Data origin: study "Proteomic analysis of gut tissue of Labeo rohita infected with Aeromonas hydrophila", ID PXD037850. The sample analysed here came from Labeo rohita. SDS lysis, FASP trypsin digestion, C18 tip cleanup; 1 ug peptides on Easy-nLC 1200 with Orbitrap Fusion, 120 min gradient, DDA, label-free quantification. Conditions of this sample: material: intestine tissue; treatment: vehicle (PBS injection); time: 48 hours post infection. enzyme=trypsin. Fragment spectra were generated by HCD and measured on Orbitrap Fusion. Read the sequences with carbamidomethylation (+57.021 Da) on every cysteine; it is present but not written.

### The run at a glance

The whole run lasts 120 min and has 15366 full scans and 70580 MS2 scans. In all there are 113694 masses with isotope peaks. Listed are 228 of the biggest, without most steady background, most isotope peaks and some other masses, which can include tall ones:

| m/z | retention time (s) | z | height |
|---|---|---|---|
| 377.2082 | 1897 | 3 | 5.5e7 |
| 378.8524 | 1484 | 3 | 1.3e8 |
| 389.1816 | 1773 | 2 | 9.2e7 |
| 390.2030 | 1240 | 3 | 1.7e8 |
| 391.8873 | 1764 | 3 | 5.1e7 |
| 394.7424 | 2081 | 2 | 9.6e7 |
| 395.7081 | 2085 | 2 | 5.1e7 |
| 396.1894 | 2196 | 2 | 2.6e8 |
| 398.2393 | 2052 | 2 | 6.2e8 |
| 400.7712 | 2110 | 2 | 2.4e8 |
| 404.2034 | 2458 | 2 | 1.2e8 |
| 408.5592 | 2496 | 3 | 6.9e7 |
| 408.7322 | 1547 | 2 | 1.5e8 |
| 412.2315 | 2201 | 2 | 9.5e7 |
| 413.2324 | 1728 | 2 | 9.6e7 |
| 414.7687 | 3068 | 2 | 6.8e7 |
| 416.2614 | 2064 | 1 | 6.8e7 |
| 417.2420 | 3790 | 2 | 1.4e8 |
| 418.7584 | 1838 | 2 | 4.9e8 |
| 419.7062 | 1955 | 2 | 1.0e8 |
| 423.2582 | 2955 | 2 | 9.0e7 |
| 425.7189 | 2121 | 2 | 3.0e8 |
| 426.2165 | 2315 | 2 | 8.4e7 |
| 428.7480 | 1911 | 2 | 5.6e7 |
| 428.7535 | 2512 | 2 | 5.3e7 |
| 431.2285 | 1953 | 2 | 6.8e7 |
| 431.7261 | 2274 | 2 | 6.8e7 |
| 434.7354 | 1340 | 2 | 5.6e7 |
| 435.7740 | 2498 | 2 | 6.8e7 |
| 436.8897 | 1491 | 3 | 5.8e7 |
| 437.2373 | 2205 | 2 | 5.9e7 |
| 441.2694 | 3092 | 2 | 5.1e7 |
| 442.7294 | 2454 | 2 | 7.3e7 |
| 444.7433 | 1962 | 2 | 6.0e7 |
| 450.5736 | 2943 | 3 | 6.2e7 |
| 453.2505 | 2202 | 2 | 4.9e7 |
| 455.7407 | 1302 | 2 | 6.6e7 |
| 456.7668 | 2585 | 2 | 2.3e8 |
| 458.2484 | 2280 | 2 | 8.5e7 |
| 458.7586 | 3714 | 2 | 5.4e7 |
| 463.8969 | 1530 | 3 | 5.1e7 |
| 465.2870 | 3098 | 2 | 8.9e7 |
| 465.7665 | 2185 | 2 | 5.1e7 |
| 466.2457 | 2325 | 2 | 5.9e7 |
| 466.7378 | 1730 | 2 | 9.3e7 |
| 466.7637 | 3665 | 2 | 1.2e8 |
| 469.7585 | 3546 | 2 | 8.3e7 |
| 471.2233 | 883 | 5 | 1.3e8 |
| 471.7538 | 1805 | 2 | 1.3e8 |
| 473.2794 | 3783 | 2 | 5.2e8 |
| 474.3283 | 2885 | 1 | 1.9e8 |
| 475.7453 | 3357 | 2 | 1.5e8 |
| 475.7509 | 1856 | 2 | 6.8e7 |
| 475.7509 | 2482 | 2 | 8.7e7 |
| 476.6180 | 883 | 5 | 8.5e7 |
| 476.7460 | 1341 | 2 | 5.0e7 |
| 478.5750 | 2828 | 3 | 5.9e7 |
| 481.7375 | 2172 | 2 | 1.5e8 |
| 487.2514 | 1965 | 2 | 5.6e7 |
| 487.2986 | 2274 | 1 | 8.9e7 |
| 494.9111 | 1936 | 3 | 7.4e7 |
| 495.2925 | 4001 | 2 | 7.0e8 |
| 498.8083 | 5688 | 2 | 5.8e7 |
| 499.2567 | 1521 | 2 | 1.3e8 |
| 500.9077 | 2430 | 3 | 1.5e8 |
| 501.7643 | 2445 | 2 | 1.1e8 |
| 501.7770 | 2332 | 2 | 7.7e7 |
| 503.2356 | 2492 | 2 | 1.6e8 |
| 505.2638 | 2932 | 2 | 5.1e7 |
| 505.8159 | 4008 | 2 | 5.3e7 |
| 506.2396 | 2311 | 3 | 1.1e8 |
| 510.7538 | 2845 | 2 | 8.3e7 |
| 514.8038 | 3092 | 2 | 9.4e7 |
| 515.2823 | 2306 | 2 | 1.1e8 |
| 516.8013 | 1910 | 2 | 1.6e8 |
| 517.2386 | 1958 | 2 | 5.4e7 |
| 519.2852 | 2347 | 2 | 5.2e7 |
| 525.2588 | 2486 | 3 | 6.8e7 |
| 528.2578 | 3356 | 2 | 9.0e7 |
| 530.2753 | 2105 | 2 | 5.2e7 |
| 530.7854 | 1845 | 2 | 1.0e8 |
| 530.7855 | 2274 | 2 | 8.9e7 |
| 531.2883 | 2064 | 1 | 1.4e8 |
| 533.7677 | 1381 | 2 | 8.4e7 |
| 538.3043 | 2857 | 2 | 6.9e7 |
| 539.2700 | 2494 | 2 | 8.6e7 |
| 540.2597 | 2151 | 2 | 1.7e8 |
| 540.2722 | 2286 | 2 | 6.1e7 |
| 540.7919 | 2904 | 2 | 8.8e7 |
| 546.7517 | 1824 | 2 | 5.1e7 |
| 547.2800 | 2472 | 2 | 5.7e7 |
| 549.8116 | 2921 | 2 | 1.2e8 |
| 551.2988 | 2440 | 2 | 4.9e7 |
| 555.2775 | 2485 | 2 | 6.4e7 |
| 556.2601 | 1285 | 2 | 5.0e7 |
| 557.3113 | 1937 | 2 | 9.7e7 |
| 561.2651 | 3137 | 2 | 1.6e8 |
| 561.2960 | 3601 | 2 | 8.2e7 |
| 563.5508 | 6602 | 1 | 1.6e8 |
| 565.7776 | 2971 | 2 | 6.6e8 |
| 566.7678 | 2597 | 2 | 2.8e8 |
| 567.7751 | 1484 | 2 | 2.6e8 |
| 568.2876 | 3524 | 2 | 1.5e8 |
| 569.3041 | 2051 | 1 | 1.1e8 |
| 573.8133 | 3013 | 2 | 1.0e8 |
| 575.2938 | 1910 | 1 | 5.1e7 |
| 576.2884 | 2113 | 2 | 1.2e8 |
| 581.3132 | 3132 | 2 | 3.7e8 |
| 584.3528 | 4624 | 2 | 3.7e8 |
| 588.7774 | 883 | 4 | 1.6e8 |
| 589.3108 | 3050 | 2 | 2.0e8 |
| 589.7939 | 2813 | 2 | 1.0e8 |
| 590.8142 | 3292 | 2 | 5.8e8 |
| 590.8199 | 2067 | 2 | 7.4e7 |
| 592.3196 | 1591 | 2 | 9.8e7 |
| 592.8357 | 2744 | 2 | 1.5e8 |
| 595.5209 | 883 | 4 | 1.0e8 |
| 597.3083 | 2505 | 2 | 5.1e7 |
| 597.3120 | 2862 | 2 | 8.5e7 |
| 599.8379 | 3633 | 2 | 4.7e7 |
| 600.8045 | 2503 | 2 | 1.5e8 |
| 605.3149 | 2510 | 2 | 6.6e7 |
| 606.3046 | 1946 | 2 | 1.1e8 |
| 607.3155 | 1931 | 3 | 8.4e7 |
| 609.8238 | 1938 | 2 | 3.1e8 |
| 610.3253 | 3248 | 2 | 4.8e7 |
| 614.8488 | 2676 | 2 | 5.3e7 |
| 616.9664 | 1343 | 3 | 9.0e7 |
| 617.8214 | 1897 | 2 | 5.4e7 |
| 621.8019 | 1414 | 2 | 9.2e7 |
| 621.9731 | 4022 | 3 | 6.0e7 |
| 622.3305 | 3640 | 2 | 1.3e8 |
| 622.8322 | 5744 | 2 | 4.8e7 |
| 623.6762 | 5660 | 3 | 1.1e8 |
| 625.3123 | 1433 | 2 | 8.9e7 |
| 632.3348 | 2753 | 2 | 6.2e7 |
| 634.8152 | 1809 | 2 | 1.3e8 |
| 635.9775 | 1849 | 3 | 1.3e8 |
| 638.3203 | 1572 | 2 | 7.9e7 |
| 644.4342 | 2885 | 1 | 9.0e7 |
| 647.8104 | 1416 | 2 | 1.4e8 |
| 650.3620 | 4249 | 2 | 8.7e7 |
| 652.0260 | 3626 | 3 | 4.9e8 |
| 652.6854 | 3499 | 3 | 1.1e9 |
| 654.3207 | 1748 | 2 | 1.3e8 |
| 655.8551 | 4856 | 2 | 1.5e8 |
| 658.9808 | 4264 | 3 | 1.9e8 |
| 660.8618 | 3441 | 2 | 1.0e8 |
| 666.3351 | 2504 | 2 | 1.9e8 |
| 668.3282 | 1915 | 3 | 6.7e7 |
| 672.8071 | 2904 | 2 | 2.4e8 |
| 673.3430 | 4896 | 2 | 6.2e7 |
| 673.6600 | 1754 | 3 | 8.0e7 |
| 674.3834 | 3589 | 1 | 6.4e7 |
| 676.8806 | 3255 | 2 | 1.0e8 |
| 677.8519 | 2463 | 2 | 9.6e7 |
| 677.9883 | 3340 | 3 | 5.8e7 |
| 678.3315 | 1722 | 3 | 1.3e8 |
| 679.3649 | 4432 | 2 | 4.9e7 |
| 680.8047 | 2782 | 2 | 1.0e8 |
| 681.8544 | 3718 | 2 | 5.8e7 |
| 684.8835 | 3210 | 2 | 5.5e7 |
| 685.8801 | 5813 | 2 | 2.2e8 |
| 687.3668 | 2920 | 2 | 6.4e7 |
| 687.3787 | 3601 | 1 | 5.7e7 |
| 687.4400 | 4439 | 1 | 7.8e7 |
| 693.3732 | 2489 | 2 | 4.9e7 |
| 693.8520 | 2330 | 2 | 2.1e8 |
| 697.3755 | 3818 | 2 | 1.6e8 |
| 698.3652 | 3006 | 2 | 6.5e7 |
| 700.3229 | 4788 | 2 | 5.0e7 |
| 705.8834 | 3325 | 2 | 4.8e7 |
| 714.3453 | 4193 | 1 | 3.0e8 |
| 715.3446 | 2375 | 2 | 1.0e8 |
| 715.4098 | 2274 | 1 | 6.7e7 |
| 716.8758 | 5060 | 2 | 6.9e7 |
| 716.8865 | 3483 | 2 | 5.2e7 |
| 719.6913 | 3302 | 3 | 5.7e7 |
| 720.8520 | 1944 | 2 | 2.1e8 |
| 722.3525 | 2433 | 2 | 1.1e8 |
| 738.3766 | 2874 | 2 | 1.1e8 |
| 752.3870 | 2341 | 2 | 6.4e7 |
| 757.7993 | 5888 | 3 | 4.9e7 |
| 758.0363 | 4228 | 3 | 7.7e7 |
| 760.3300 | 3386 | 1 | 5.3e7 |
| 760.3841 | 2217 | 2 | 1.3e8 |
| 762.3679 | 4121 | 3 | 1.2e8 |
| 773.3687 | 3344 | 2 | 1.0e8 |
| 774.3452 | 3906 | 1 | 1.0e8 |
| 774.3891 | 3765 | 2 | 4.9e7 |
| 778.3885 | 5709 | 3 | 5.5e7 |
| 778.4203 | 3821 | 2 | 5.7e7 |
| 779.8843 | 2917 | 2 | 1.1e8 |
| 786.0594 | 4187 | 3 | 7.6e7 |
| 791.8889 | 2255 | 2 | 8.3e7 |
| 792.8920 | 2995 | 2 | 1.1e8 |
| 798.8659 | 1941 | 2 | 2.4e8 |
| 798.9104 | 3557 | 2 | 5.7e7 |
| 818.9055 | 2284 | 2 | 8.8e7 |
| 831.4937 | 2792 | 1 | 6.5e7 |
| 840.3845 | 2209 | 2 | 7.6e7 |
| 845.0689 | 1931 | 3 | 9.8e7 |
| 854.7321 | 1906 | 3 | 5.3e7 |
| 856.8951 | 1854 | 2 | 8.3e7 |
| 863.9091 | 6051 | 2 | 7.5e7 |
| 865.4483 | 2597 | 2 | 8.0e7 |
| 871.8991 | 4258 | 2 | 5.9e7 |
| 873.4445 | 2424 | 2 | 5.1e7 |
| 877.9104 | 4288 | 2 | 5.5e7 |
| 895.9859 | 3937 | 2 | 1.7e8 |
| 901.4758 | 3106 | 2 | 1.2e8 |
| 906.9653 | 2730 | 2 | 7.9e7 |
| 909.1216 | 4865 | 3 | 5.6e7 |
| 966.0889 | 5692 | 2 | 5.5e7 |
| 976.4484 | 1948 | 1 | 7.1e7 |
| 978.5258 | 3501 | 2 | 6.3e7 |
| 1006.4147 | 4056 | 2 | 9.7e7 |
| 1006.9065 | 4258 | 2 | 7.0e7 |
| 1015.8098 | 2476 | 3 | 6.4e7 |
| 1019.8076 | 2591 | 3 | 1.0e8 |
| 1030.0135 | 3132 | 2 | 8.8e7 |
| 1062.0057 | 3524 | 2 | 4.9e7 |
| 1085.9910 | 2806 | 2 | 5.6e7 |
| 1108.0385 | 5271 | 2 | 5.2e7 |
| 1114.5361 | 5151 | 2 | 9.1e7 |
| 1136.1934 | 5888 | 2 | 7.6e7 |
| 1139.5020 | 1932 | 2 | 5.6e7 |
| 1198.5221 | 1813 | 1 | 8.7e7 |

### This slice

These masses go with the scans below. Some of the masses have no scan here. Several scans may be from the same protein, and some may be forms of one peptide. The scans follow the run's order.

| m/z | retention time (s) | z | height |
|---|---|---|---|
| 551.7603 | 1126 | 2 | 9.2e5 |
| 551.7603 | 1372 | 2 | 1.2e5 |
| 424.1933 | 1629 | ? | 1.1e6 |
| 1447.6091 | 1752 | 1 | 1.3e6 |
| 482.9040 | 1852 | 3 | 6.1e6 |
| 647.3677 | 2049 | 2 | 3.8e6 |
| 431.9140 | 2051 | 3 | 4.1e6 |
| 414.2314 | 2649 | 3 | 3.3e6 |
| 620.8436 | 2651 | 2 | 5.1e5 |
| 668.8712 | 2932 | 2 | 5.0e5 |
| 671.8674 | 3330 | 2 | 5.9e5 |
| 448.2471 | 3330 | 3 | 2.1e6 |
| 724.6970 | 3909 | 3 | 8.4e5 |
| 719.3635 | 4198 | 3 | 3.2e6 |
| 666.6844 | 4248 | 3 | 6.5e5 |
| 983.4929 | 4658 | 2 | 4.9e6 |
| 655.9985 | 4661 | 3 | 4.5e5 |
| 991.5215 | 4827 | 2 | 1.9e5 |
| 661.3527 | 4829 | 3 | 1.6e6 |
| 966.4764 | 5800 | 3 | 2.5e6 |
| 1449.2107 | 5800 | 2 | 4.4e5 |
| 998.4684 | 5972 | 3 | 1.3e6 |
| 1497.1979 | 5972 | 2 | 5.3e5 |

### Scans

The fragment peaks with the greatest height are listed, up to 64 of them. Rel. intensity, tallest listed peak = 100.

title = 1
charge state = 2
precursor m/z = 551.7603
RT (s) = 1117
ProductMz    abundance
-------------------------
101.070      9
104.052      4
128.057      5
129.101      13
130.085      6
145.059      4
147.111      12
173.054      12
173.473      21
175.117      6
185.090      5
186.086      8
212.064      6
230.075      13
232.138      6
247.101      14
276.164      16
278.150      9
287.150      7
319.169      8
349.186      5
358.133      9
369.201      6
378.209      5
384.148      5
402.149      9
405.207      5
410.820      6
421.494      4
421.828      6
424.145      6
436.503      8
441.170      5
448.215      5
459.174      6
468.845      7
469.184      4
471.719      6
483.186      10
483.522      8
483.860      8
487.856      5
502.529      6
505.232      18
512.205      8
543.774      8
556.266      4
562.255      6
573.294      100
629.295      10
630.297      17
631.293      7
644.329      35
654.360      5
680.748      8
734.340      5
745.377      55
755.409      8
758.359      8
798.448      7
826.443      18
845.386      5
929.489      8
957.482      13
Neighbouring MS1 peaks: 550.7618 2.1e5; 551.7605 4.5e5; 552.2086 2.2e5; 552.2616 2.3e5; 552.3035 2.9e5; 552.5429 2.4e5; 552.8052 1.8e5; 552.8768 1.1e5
Best candidate: DGGQTAPAETR
Chance of being right: 0.99
From: Gelsolin (H4Q32_019540, A0ABQ8LNI7)
Assignments: 175.117 = y1, 276.164 = y2, 405.207 = y3, 573.294 = y5, 287.150 = y5^2+, 644.329 = y6, 745.377 = y7, 173.054 = b2, 230.075 = b3, 358.133 = b4, 459.174 = b5, 556.266 = y5-NH3, 212.064 = b3-H2O, 441.170 = b5-H2O, 512.205 = b6-H2O, 145.059 = a2, 186.086 = int GQ, 101.070 = imm(Q)

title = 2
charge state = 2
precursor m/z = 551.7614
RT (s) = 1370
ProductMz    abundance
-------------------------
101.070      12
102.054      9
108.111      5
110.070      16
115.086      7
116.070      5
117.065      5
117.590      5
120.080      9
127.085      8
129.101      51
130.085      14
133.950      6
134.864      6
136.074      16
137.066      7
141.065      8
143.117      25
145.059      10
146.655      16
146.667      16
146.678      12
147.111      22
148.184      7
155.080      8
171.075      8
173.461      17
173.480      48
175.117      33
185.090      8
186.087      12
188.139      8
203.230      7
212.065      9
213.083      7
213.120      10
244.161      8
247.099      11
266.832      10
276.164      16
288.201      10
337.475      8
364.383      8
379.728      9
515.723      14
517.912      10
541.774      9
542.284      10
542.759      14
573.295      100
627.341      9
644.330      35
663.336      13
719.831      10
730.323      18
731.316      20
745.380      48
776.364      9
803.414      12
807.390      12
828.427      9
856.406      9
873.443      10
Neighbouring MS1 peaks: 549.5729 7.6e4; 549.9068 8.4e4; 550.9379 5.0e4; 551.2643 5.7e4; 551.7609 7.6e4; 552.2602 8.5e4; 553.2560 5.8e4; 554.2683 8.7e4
Same precursor as scan 1, but 4 min later. Recurring here: scan 1's y1, y2, y5, y6 and y7.
Best candidate: DGGQTAPAETR
Chance of being right: 0.99
From: Gelsolin (H4Q32_019540, A0ABQ8LNI7)
Assignments: 175.117 = y1, 276.164 = y2, 573.295 = y5, 644.330 = y6, 745.380 = y7, 873.443 = y8, 856.406 = y8-NH3, 212.065 = b3-H2O, 145.059 = a2, 101.070 = imm(Q), 102.054 = imm(E)

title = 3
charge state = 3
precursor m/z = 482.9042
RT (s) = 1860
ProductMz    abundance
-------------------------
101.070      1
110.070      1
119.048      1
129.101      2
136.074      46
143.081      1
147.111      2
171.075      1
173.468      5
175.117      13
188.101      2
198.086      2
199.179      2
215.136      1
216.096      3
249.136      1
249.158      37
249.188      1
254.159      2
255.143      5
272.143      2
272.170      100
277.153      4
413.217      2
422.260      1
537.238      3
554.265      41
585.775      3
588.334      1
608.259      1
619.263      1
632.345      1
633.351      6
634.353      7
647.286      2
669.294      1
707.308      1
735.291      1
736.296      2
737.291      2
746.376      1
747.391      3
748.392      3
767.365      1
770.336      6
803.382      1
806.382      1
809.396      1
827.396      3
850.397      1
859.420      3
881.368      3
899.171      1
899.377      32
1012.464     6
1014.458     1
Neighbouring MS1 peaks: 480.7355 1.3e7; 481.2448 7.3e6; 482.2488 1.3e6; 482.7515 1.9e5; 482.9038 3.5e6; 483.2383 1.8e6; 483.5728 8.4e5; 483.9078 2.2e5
Best candidate: YIETDPANRDPR
Chance of being right: 0.30
From: Gelsolin (H4Q32_019540, A0ABQ8LNI7), if the peptide is right
Assignments: 175.117 = y1, 272.170 = y2, 413.217 = y7^2+, 585.775 = y10^2+, 277.153 = b2, 254.159 = y2-H2O, 255.143 = y2-NH3, 249.158 = a2, 554.265 = int PANRD, 136.074 = imm(Y)

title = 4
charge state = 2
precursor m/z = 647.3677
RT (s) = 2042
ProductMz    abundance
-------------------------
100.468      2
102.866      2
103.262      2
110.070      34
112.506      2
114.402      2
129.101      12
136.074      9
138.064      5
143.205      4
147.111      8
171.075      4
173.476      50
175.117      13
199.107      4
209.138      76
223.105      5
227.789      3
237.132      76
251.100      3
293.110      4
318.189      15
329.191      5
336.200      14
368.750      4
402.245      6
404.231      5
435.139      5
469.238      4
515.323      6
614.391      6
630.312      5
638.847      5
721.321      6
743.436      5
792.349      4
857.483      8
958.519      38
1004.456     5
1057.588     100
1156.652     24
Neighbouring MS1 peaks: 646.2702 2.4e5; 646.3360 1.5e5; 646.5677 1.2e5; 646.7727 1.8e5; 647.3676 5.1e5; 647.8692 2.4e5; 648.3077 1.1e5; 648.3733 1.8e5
Best candidate: HVVTNEVIVQR
Chance of being right: 0.99
From: Gelsolin (H4Q32_019540, A0ABQ8LNI7)
Assignments: 175.117 = y1, 402.245 = y3, 515.323 = y4, 614.391 = y5, 743.436 = y6, 857.483 = y7, 958.519 = y8, 1057.588 = y9, 1156.652 = y10, 237.132 = b2, 336.200 = b3, 318.189 = b3-H2O, 209.138 = a2, 638.847 = precursor-NH3^2+, 110.070 = imm(H)

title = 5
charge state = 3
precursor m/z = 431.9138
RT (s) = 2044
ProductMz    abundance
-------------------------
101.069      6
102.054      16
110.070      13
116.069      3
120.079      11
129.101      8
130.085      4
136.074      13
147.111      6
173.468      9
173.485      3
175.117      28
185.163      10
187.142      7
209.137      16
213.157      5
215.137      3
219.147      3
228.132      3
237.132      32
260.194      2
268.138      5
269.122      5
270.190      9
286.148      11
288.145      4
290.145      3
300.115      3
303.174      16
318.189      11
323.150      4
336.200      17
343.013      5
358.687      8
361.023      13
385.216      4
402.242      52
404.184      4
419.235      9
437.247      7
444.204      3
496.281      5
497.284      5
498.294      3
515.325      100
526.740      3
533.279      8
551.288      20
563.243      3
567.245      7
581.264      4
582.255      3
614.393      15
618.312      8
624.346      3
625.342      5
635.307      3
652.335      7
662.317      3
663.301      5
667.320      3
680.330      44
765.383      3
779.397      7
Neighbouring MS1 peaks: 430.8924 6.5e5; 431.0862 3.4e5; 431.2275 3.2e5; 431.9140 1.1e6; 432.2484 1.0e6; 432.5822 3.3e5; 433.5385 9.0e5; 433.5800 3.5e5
Same neutral mass as scan 4, at another charge and at about the same time. Recurring here: that scan's b2, b3, y1, y3, y4 and y5.
Best candidate: HVVTNEVIVQR
Chance of being right: 0.99
From: Gelsolin (H4Q32_019540, A0ABQ8LNI7)
Assignments: 175.117 = y1, 303.174 = y2, 402.242 = y3, 515.325 = y4, 614.393 = y5, 237.132 = b2, 336.200 = b3, 437.247 = b4, 551.288 = b5, 680.330 = b6, 779.397 = b7, 496.281 = b9^2+, 286.148 = y2-NH3, 385.216 = y3-NH3, 498.294 = y4-NH3, 318.189 = b3-H2O, 419.235 = b4-H2O, 533.279 = b5-H2O, 662.317 = b6-H2O, 663.301 = b6-NH3, 209.137 = a2, 652.335 = a6, 185.163 = int VI-CO, 213.157 = int VI, 228.132 = int VQ, 444.204 = int VTNE, 101.069 = imm(Q), 102.054 = imm(E), 110.070 = imm(H)

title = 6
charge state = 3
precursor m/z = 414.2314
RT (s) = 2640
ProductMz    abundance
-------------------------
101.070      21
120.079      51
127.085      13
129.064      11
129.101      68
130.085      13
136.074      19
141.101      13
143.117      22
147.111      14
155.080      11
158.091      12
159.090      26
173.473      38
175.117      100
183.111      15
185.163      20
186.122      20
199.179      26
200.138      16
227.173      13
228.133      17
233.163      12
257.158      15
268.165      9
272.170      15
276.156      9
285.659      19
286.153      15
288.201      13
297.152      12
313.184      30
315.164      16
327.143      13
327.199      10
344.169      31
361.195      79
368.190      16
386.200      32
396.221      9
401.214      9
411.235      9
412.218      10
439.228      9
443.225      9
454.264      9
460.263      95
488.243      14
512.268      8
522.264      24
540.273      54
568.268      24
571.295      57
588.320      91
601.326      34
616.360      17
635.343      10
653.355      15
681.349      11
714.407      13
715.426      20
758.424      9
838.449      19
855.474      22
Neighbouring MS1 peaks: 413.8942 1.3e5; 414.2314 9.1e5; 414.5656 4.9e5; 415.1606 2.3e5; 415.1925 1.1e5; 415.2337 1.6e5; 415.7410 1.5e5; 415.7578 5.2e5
Best candidate: AGKEPGLQVWR
Chance of being right: 0.99
From: Gelsolin (H4Q32_019540, A0ABQ8LNI7)
Assignments: 175.117 = y1, 361.195 = y2, 460.263 = y3, 588.320 = y4, 758.424 = y6, 855.474 = y7, 129.064 = b2, 257.158 = b3, 386.200 = b4, 540.273 = b6, 653.355 = b7, 158.091 = y1-NH3, 344.169 = y2-NH3, 571.295 = y4-NH3, 286.153 = y4-NH3^2+, 838.449 = y7-NH3, 120.079 = b3-H2O^2+, 368.190 = b4-H2O, 522.264 = b6-H2O, 635.343 = b7-H2O, 101.070 = a2, 127.085 = int PG-CO, 155.080 = int PG, 186.122 = int GK, 200.138 = int QV-CO, 228.133 = int QV, 268.165 = int PGL, 297.152 = int GKE-H2O, 315.164 = int GKE, 396.221 = int PGLQ, 412.218 = int GKEP, 159.090 = imm(W)

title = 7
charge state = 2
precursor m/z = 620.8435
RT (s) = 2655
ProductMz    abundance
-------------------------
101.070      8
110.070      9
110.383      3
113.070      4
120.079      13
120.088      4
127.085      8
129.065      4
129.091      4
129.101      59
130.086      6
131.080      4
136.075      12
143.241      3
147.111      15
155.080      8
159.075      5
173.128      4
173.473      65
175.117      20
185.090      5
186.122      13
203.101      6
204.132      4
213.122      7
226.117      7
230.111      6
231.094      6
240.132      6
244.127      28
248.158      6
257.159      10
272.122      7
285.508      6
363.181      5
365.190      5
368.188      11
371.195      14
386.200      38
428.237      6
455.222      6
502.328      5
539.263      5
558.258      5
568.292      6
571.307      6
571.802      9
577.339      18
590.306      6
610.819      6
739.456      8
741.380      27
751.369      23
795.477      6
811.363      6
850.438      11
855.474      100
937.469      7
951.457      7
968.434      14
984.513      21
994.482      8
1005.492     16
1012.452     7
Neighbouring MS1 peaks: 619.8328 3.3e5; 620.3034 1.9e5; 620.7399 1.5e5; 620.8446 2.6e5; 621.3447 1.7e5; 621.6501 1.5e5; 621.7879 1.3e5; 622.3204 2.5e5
Same neutral mass as scan 6, in a different charge state and at about the same time. Shared peaks include that scan's b2, b3, b4, y1 and y7.
Best candidate: AGKEPGLQVWR
Chance of being right: 0.90
From: Gelsolin (H4Q32_019540, A0ABQ8LNI7)
Assignments: 175.117 = y1, 855.474 = y7, 428.237 = y7^2+, 984.513 = y8, 129.065 = b2, 257.159 = b3, 386.200 = b4, 240.132 = b3-NH3, 368.188 = b4-H2O, 101.070 = a2
Looks chimeric with: SGTGSVSFENVR (2+), giving 751.369 = y6, 850.438 = y7, 937.469 = y8, 994.482 = y9

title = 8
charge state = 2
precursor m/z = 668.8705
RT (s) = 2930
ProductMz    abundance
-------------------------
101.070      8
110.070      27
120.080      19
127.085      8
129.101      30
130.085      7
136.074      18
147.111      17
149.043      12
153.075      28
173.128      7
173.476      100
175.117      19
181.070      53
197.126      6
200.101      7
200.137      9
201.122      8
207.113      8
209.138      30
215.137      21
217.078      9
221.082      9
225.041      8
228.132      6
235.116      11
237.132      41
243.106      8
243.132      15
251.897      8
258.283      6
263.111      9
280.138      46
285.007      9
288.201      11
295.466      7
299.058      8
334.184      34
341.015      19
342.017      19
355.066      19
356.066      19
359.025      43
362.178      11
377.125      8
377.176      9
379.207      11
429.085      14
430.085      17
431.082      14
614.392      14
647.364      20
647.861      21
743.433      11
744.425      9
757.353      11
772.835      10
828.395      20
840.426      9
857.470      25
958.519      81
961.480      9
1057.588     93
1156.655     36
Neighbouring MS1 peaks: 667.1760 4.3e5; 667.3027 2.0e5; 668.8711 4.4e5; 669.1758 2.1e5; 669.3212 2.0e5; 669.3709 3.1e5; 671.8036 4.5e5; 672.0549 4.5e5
Relative to scan 4, the neutral mass is about 43.01 Da heavier. Shared peaks include scan 4's y1, y5, y6, y7, y8, y9 and y10. Shifted by that mass: that scan's b2 to 280.138, b3 to 379.207.
Best candidate: [Carbamyl]-HVVTNEVIVQR
Chance of being right: 0.85
From: Gelsolin (H4Q32_019540, A0ABQ8LNI7)
Assignments: 175.117 = y1, 614.392 = y5, 743.433 = y6, 857.470 = y7, 958.519 = y8, 1057.588 = y9, 1156.655 = y10, 181.070 = b1, 280.138 = b2, 379.207 = b3, 153.075 = a1, 101.070 = imm(Q), 110.070 = imm(H)

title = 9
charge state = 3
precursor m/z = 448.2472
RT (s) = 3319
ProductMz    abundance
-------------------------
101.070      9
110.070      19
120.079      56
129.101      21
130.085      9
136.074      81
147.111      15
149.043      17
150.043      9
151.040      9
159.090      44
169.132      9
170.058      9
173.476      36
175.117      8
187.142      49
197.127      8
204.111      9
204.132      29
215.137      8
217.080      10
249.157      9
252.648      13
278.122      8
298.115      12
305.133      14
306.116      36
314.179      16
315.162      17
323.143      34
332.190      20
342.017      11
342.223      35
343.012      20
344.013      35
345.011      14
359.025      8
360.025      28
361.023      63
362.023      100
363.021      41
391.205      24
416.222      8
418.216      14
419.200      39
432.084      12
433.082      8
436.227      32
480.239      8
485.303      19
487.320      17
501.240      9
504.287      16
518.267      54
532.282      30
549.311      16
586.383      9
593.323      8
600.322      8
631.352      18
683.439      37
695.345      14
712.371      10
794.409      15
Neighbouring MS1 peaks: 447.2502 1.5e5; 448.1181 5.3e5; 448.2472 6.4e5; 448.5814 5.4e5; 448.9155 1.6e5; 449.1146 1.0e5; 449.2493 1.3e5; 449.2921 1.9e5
Best candidate: QGHIIYIWQGK
Chance of being right: 0.99
From: Gelsolin (H4Q32_019540, A0ABQ8LNI7)
Assignments: 147.111 = y1, 204.132 = y2, 332.190 = y3, 518.267 = y4, 631.352 = y5, 794.409 = y6, 323.143 = b3, 436.227 = b4, 549.311 = b5, 712.371 = b6, 129.101 = y1-H2O, 130.085 = y1-NH3, 314.179 = y3-H2O, 315.162 = y3-NH3, 501.240 = y4-NH3, 305.133 = b3-H2O, 306.116 = b3-NH3, 418.216 = b4-H2O, 419.200 = b4-NH3, 532.282 = b5-NH3, 695.345 = b6-NH3, 101.070 = a1, 110.070 = imm(H), 136.074 = imm(Y), 159.090 = imm(W)

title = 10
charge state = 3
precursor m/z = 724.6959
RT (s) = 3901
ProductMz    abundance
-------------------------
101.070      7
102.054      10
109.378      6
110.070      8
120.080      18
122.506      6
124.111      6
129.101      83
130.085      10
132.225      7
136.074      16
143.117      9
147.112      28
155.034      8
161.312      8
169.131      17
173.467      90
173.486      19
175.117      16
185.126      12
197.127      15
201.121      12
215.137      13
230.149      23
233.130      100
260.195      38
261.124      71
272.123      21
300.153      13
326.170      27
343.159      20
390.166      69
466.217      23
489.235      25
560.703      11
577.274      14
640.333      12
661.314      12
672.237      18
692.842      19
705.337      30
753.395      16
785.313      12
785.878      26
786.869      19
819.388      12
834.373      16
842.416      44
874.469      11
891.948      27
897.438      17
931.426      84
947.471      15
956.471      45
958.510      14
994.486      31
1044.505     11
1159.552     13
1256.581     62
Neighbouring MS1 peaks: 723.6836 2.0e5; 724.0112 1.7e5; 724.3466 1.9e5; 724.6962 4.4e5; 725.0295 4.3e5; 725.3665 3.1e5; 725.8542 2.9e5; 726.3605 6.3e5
Best candidate: M[Oxidation]LEVLGEKPDLPEGASDDIK
Chance of being right: 0.99
From: Gelsolin (H4Q32_019540, A0ABQ8LNI7)
Assignments: 147.112 = y1, 260.195 = y2, 577.274 = y5, 705.337 = y7, 834.373 = y8, 931.426 = y9, 466.217 = y9^2+, 1044.505 = y10, 1159.552 = y11, 1256.581 = y12, 692.842 = y13^2+, 785.878 = y15^2+, 842.416 = y16^2+, 891.948 = y17^2+, 956.471 = y18^2+, 261.124 = b2, 390.166 = b3, 489.235 = b4, 129.101 = y1-H2O, 130.085 = y1-NH3, 947.471 = y18-H2O^2+, 197.127 = b2-CH4SO, 326.170 = b3-CH4SO, 233.130 = a2, 300.153 = int LGE, 102.054 = imm(E)

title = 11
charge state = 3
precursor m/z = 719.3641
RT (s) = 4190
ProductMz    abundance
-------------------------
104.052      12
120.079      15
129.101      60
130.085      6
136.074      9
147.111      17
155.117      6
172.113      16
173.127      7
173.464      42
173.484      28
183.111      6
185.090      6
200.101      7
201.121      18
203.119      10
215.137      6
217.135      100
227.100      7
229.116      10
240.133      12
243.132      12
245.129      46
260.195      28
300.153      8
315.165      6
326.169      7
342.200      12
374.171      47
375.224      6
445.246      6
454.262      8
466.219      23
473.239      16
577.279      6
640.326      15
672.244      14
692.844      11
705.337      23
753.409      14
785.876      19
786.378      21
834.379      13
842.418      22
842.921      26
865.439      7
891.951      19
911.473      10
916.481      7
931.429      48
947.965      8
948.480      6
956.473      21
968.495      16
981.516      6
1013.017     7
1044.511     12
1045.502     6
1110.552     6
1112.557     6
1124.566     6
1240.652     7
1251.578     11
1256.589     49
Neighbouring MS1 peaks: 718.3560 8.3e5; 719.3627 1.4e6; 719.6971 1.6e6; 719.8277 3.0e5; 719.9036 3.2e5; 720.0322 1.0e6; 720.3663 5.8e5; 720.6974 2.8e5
Compared with scan 10, the neutral mass is about 16.00 Da lighter. Shared peaks include that scan's y9^2+, y10, y12, y13^2+, y15^2+, y16^2+, y17^2+ and y18^2+. Moved by the same mass: that scan's b2 to 245.129, b3 to 374.171, b4 to 473.239.
Best candidate: MLEVLGEKPDLPEGASDDIK
Chance of being right: 0.99
From: Gelsolin (H4Q32_019540, A0ABQ8LNI7)
Assignments: 147.111 = y1, 260.195 = y2, 375.224 = y3, 577.279 = y5, 705.337 = y7, 834.379 = y8, 931.429 = y9, 466.219 = y9^2+, 1044.511 = y10, 1256.589 = y12, 692.844 = y13^2+, 785.876 = y15^2+, 842.418 = y16^2+, 891.951 = y17^2+, 956.473 = y18^2+, 1013.017 = y19^2+, 245.129 = b2, 374.171 = b3, 473.239 = b4, 1112.557 = b10, 129.101 = y1-H2O, 130.085 = y1-NH3, 947.965 = y18-NH3^2+, 217.135 = a2, 445.246 = a4, 201.121 = int EV-CO, 215.137 = int LE-CO, 227.100 = int PE, 229.116 = int EV, 243.132 = int LE, 300.153 = int LGE, 315.165 = int GEK, 326.169 = int PDL, 342.200 = int LEV, 454.262 = int KPDL, 104.052 = imm(M), 786.378 = y15^2+ 13C, 842.921 = y16^2+ 13C

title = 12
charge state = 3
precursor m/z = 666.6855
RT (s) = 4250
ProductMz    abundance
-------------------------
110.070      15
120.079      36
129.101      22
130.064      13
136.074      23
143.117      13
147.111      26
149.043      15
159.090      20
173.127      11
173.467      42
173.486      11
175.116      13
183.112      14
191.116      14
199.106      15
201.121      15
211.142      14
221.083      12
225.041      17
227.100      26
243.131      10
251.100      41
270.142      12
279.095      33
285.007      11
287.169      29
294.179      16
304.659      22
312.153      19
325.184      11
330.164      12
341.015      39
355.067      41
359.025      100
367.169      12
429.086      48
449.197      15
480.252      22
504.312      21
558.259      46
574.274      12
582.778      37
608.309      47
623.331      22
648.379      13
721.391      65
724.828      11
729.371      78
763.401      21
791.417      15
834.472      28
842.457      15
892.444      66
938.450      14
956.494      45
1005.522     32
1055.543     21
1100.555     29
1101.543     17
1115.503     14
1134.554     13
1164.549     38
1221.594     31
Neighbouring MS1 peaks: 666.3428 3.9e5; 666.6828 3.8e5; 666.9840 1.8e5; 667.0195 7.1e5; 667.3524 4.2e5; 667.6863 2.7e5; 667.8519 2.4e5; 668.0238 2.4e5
Best candidate: HTQIQILPEM[Oxidation]GETPLFK
Chance of being right: 0.99
From: Gelsolin (H4Q32_019540, A0ABQ8LNI7)
Assignments: 147.111 = y1, 294.179 = y2, 504.312 = y4, 791.417 = y7, 938.450 = y8, 1164.549 = y10, 582.778 = y10^2+, 367.169 = b3, 480.252 = b4, 608.309 = b5, 304.659 = b5^2+, 721.391 = b6, 834.472 = b7, 129.101 = y1-H2O, 1100.555 = y10-CH4SO, 110.070 = imm(H), 120.079 = imm(F)

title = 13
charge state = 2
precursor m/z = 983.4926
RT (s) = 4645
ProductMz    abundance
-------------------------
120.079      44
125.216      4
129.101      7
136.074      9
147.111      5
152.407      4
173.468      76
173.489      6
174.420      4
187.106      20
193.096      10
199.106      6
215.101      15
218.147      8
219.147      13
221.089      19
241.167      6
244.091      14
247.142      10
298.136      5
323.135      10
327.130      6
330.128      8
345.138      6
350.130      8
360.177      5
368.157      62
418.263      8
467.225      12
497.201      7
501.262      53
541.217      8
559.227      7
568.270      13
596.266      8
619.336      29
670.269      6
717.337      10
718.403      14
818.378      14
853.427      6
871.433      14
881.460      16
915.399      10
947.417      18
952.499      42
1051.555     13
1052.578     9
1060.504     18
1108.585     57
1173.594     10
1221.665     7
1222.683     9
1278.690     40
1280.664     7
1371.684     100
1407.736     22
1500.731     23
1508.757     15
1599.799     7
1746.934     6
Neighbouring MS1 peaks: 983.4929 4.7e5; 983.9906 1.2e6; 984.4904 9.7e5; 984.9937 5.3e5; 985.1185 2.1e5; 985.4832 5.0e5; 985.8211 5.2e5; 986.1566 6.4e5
Best candidate: DVDQTEGLGVAYVSNSIAK
Chance of being right: 0.99
From: Gelsolin (H4Q32_019540, A0ABQ8LNI7)
Assignments: 147.111 = y1, 218.147 = y2, 418.263 = y4, 619.336 = y6, 718.403 = y7, 881.460 = y8, 952.499 = y9, 1051.555 = y10, 1108.585 = y11, 1221.665 = y12, 1278.690 = y13, 1407.736 = y14, 1508.757 = y15, 215.101 = b2, 330.128 = b3, 559.227 = b5, 915.399 = b9, 129.101 = y1-H2O, 541.217 = b5-H2O, 670.269 = b6-H2O, 187.106 = a2, 345.138 = int DQT, 136.074 = imm(Y)

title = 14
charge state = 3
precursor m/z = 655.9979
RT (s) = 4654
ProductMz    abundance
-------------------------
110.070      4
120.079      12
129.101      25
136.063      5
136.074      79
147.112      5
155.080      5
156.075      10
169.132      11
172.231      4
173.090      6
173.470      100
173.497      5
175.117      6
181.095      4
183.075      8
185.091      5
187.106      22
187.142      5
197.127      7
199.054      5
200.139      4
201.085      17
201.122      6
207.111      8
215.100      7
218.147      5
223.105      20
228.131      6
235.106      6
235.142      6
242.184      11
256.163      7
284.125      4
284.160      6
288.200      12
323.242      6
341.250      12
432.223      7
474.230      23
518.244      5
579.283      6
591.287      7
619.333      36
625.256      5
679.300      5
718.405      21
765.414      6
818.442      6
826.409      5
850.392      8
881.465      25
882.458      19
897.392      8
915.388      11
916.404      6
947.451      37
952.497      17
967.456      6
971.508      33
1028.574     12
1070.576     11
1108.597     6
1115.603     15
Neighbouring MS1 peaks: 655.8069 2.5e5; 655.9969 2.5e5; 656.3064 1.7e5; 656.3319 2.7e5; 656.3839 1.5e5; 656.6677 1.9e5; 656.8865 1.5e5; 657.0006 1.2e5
Same neutral mass as scan 13, in a different charge state and at about the same time. Shared peaks include scan 13's b9, y1, y2, y6, y7, y8, y9 and y11.
Best candidate: DVDQTEGLGVAYVSNSIAK
Chance of being right: 0.99
From: Gelsolin (H4Q32_019540, A0ABQ8LNI7)
Assignments: 147.112 = y1, 218.147 = y2, 619.333 = y6, 718.405 = y7, 881.465 = y8, 952.497 = y9, 1108.597 = y11, 215.100 = b2, 915.388 = b9, 129.101 = y1-H2O, 200.139 = y2-H2O, 201.122 = y2-NH3, 432.223 = y8-H2O^2+, 897.392 = b9-H2O, 187.106 = a2, 228.131 = int GLG, 136.074 = imm(Y)

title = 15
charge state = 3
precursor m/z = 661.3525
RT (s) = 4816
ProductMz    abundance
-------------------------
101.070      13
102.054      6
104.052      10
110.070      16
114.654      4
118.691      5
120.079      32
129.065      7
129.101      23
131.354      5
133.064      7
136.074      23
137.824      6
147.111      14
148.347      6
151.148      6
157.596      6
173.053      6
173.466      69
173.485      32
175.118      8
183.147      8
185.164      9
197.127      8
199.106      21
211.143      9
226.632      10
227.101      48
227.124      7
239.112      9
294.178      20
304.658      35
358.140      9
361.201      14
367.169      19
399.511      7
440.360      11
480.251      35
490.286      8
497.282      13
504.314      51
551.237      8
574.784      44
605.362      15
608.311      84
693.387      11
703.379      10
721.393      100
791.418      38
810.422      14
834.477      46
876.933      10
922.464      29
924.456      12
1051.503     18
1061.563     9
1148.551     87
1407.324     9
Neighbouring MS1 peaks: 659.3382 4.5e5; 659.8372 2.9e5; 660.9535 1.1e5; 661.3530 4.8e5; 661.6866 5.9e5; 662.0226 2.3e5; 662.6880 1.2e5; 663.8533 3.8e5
Relative to scan 12, this peptide measures about 16.00 Da lighter. The peaks in common include scan 12's b5, b5^2+, b6, b7, y1, y2, y4 and y7. Shifted by that mass, divided by the ion's charge: that scan's y8 to 922.464, y10 to 1148.551, y10^2+ to 574.784.
Best candidate: HTQIQILPEMGETPLFK
Chance of being right: 0.99
From: Gelsolin (H4Q32_019540, A0ABQ8LNI7)
Assignments: 147.111 = y1, 294.178 = y2, 504.314 = y4, 605.362 = y5, 791.418 = y7, 922.464 = y8, 1051.503 = y9, 1148.551 = y10, 574.784 = y10^2+, 239.112 = b2, 367.169 = b3, 480.251 = b4, 608.311 = b5, 304.658 = b5^2+, 721.393 = b6, 361.201 = b6^2+, 834.477 = b7, 129.101 = y1-H2O, 703.379 = b6-H2O, 183.147 = int LP-CO, 199.106 = int TP, 211.143 = int LP, 227.101 = int PE, 358.140 = int PEM, 101.070 = imm(Q), 102.054 = imm(E), 104.052 = imm(M), 110.070 = imm(H), 120.079 = imm(F)

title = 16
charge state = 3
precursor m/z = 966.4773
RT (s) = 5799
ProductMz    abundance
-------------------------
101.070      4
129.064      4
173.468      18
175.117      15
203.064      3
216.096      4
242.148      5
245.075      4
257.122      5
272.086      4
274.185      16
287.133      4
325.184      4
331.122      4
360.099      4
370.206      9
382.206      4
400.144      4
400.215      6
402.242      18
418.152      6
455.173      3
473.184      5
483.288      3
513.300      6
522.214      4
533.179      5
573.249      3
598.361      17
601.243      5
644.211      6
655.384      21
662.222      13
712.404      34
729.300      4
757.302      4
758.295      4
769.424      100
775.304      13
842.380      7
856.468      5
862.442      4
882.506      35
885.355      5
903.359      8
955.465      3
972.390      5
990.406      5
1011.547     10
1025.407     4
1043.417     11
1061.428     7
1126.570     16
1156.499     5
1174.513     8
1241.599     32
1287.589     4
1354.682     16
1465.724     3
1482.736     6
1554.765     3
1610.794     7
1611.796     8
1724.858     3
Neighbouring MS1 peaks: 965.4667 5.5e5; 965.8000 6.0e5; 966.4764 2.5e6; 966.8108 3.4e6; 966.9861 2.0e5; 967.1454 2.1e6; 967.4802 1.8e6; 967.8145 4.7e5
Best candidate: DSSQDEIGASAILGAQLDDELGGGPVQVR
Chance of being right: 0.99
From: a variant or close relative of Gelsolin (H4Q32_019540, A0ABQ8LNI7)
Assignments: 175.117 = y1, 274.185 = y2, 402.242 = y3, 598.361 = y5, 655.384 = y6, 712.404 = y7, 769.424 = y8, 882.506 = y9, 1011.547 = y10, 1126.570 = y11, 1241.599 = y12, 1354.682 = y13, 1482.736 = y14, 1610.794 = y16, 862.442 = y17^2+, 203.064 = b2, 418.152 = b4, 533.179 = b5, 662.222 = b6, 775.304 = b7, 903.359 = b9, 1061.428 = b11, 1174.513 = b12, 1287.589 = b13, 1465.724 = y14-NH3, 272.086 = b3-H2O, 400.144 = b4-H2O, 644.211 = b6-H2O, 885.355 = b9-H2O, 972.390 = b10-H2O, 1043.417 = b11-H2O, 1156.499 = b12-H2O, 129.064 = int GA, 216.096 = int SQ, 242.148 = int QL, 245.075 = int DE, 257.122 = int GAQ, 287.133 = int GASA, 325.184 = int PVQ, 331.122 = int SQD, 360.099 = int DDE, 370.206 = int LGAQ, 382.206 = int GPVQ, 473.184 = int LDDE, 101.070 = imm(Q), 1611.796 = y16 13C

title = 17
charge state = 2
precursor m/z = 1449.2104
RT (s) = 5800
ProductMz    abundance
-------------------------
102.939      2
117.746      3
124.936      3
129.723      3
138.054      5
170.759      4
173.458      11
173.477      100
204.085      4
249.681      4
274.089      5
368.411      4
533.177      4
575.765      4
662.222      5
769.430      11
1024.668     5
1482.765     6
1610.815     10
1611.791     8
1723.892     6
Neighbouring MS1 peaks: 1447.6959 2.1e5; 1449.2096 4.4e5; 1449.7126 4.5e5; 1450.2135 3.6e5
The same neutral mass as scan 16, at another charge and at about the same time. The peaks in common include scan 16's b5, b6, y8, y14 and y16.
Best candidate: DSSQDEIGASAILGAQLDDELGGGPVQVR
Chance of being right: 0.60
From: a variant or close relative of Gelsolin (H4Q32_019540, A0ABQ8LNI7), if the peptide is right
Assignments: 769.430 = y8, 1482.765 = y14, 1610.815 = y16, 1723.892 = y17, 533.177 = b5, 662.222 = b6

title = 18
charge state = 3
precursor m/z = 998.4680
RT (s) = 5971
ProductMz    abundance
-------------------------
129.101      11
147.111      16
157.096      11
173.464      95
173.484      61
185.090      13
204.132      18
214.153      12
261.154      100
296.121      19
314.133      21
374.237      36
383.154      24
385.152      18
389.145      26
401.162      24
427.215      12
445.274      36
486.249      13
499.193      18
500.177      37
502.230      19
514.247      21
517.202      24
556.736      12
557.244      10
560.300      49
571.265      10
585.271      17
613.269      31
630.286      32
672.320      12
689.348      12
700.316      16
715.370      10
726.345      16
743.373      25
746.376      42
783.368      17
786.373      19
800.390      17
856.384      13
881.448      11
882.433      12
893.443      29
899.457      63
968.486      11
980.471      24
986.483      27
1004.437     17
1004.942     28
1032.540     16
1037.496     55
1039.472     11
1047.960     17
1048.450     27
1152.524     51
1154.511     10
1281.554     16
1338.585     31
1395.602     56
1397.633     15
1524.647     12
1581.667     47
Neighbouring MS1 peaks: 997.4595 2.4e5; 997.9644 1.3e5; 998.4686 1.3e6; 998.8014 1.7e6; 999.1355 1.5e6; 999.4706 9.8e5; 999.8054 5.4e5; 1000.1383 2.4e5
Best candidate: QLCDILGVSPSELGEGGEDGSFWDALGGK
Chance of being right: 0.99
From: Gelsolin (H4Q32_019540, A0ABQ8LNI7)
Assignments: 147.111 = y1, 204.132 = y2, 261.154 = y3, 374.237 = y4, 445.274 = y5, 560.300 = y6, 746.376 = y7, 893.443 = y8, 980.471 = y9, 1037.496 = y10, 1152.524 = y11, 1281.554 = y12, 1338.585 = y13, 1395.602 = y14, 1524.647 = y15, 1581.667 = y16, 1004.437 = y20^2+, 1047.960 = y21^2+, 517.202 = b4, 630.286 = b5, 743.373 = b6, 800.390 = b7, 899.457 = b8, 986.483 = b9, 129.101 = y1-H2O, 385.152 = b3-NH3, 499.193 = b4-H2O, 500.177 = b4-NH3, 726.345 = b6-NH3, 783.368 = b7-NH3, 881.448 = b8-H2O, 882.433 = b8-NH3, 968.486 = b9-H2O, 214.153 = a2, 715.370 = a6, 157.096 = int GV, 185.090 = int SP, 296.121 = int PSE-H2O, 314.133 = int PSE, 389.145 = int LCD, 401.162 = int SPSE, 427.215 = int PSEL, 502.230 = int LCDI, 1004.942 = y20^2+ 13C

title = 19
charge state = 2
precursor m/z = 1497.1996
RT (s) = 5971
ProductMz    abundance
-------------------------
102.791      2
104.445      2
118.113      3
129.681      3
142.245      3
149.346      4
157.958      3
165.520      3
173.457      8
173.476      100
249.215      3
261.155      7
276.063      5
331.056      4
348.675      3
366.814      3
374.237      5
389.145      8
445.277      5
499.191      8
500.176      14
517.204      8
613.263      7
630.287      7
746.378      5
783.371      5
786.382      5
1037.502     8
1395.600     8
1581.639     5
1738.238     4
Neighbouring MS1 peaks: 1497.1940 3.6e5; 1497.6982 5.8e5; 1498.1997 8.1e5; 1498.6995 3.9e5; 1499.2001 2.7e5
The same neutral mass as scan 18, at another charge and at about the same time. Shared peaks include that scan's b4, b5, y3, y4, y5, y7, y10 and y14.
Best candidate: QLCDILGVSPSELGEGGEDGSFWDALGGK
Chance of being right: 0.90
From: Gelsolin (H4Q32_019540, A0ABQ8LNI7)
Assignments: 261.155 = y3, 374.237 = y4, 445.277 = y5, 746.378 = y7, 1037.502 = y10, 1395.600 = y14, 517.204 = b4, 630.287 = b5, 499.191 = b4-H2O, 500.176 = b4-NH3, 613.263 = b5-NH3, 783.371 = b7-NH3, 389.145 = int LCD

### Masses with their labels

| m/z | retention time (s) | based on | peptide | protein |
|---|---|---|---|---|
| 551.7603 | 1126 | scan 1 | DGGQTAPAETR | Gelsolin (A0ABQ8LNI7) |
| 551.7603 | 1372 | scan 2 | DGGQTAPAETR | Gelsolin (A0ABQ8LNI7) |
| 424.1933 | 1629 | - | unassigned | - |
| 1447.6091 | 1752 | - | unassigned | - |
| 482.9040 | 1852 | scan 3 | YIETDPANRDPR (only a guess) | Gelsolin (A0ABQ8LNI7), if the peptide is right |
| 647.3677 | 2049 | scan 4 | HVVTNEVIVQR | Gelsolin (A0ABQ8LNI7) |
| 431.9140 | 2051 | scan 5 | HVVTNEVIVQR | Gelsolin (A0ABQ8LNI7) |
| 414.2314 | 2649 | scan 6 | AGKEPGLQVWR | Gelsolin (A0ABQ8LNI7) |
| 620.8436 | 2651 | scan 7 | AGKEPGLQVWR | Gelsolin (A0ABQ8LNI7) |
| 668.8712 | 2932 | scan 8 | [Carbamyl]-HVVTNEVIVQR | Gelsolin (A0ABQ8LNI7) |
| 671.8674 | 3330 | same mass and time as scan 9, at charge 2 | QGHIIYIWQGK | Gelsolin (A0ABQ8LNI7) |
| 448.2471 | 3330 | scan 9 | QGHIIYIWQGK | Gelsolin (A0ABQ8LNI7) |
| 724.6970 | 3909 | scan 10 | M[Oxidation]LEVLGEKPDLPEGASDDIK | Gelsolin (A0ABQ8LNI7) |
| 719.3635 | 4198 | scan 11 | MLEVLGEKPDLPEGASDDIK | Gelsolin (A0ABQ8LNI7) |
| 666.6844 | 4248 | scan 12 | HTQIQILPEM[Oxidation]GETPLFK | Gelsolin (A0ABQ8LNI7) |
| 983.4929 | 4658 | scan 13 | DVDQTEGLGVAYVSNSIAK | Gelsolin (A0ABQ8LNI7) |
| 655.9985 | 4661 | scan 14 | DVDQTEGLGVAYVSNSIAK | Gelsolin (A0ABQ8LNI7) |
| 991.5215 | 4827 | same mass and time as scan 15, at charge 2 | HTQIQILPEMGETPLFK | Gelsolin (A0ABQ8LNI7) |
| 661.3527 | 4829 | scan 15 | HTQIQILPEMGETPLFK | Gelsolin (A0ABQ8LNI7) |
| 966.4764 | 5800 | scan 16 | DSSQDEIGASAILGAQLDDELGGGPVQVR | a variant or close relative of Gelsolin (A0ABQ8LNI7) |
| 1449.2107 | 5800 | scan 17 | DSSQDEIGASAILGAQLDDELGGGPVQVR (uncertain) | a variant or close relative of Gelsolin (A0ABQ8LNI7), if the peptide is right |
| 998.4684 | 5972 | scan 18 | QLCDILGVSPSELGEGGEDGSFWDALGGK | Gelsolin (A0ABQ8LNI7) |
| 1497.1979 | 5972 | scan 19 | QLCDILGVSPSELGEGGEDGSFWDALGGK | Gelsolin (A0ABQ8LNI7) |

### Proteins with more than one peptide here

- Scans 1, 2, 4, 5, 6, 7, 8, 9, 10, 11, 12, 13, 14, 15, 16, 18 and 19: 9 peptides of Gelsolin (H4Q32_019540, A0ABQ8LNI7) or of its close relatives. Scans 3 and 17 may belong here too.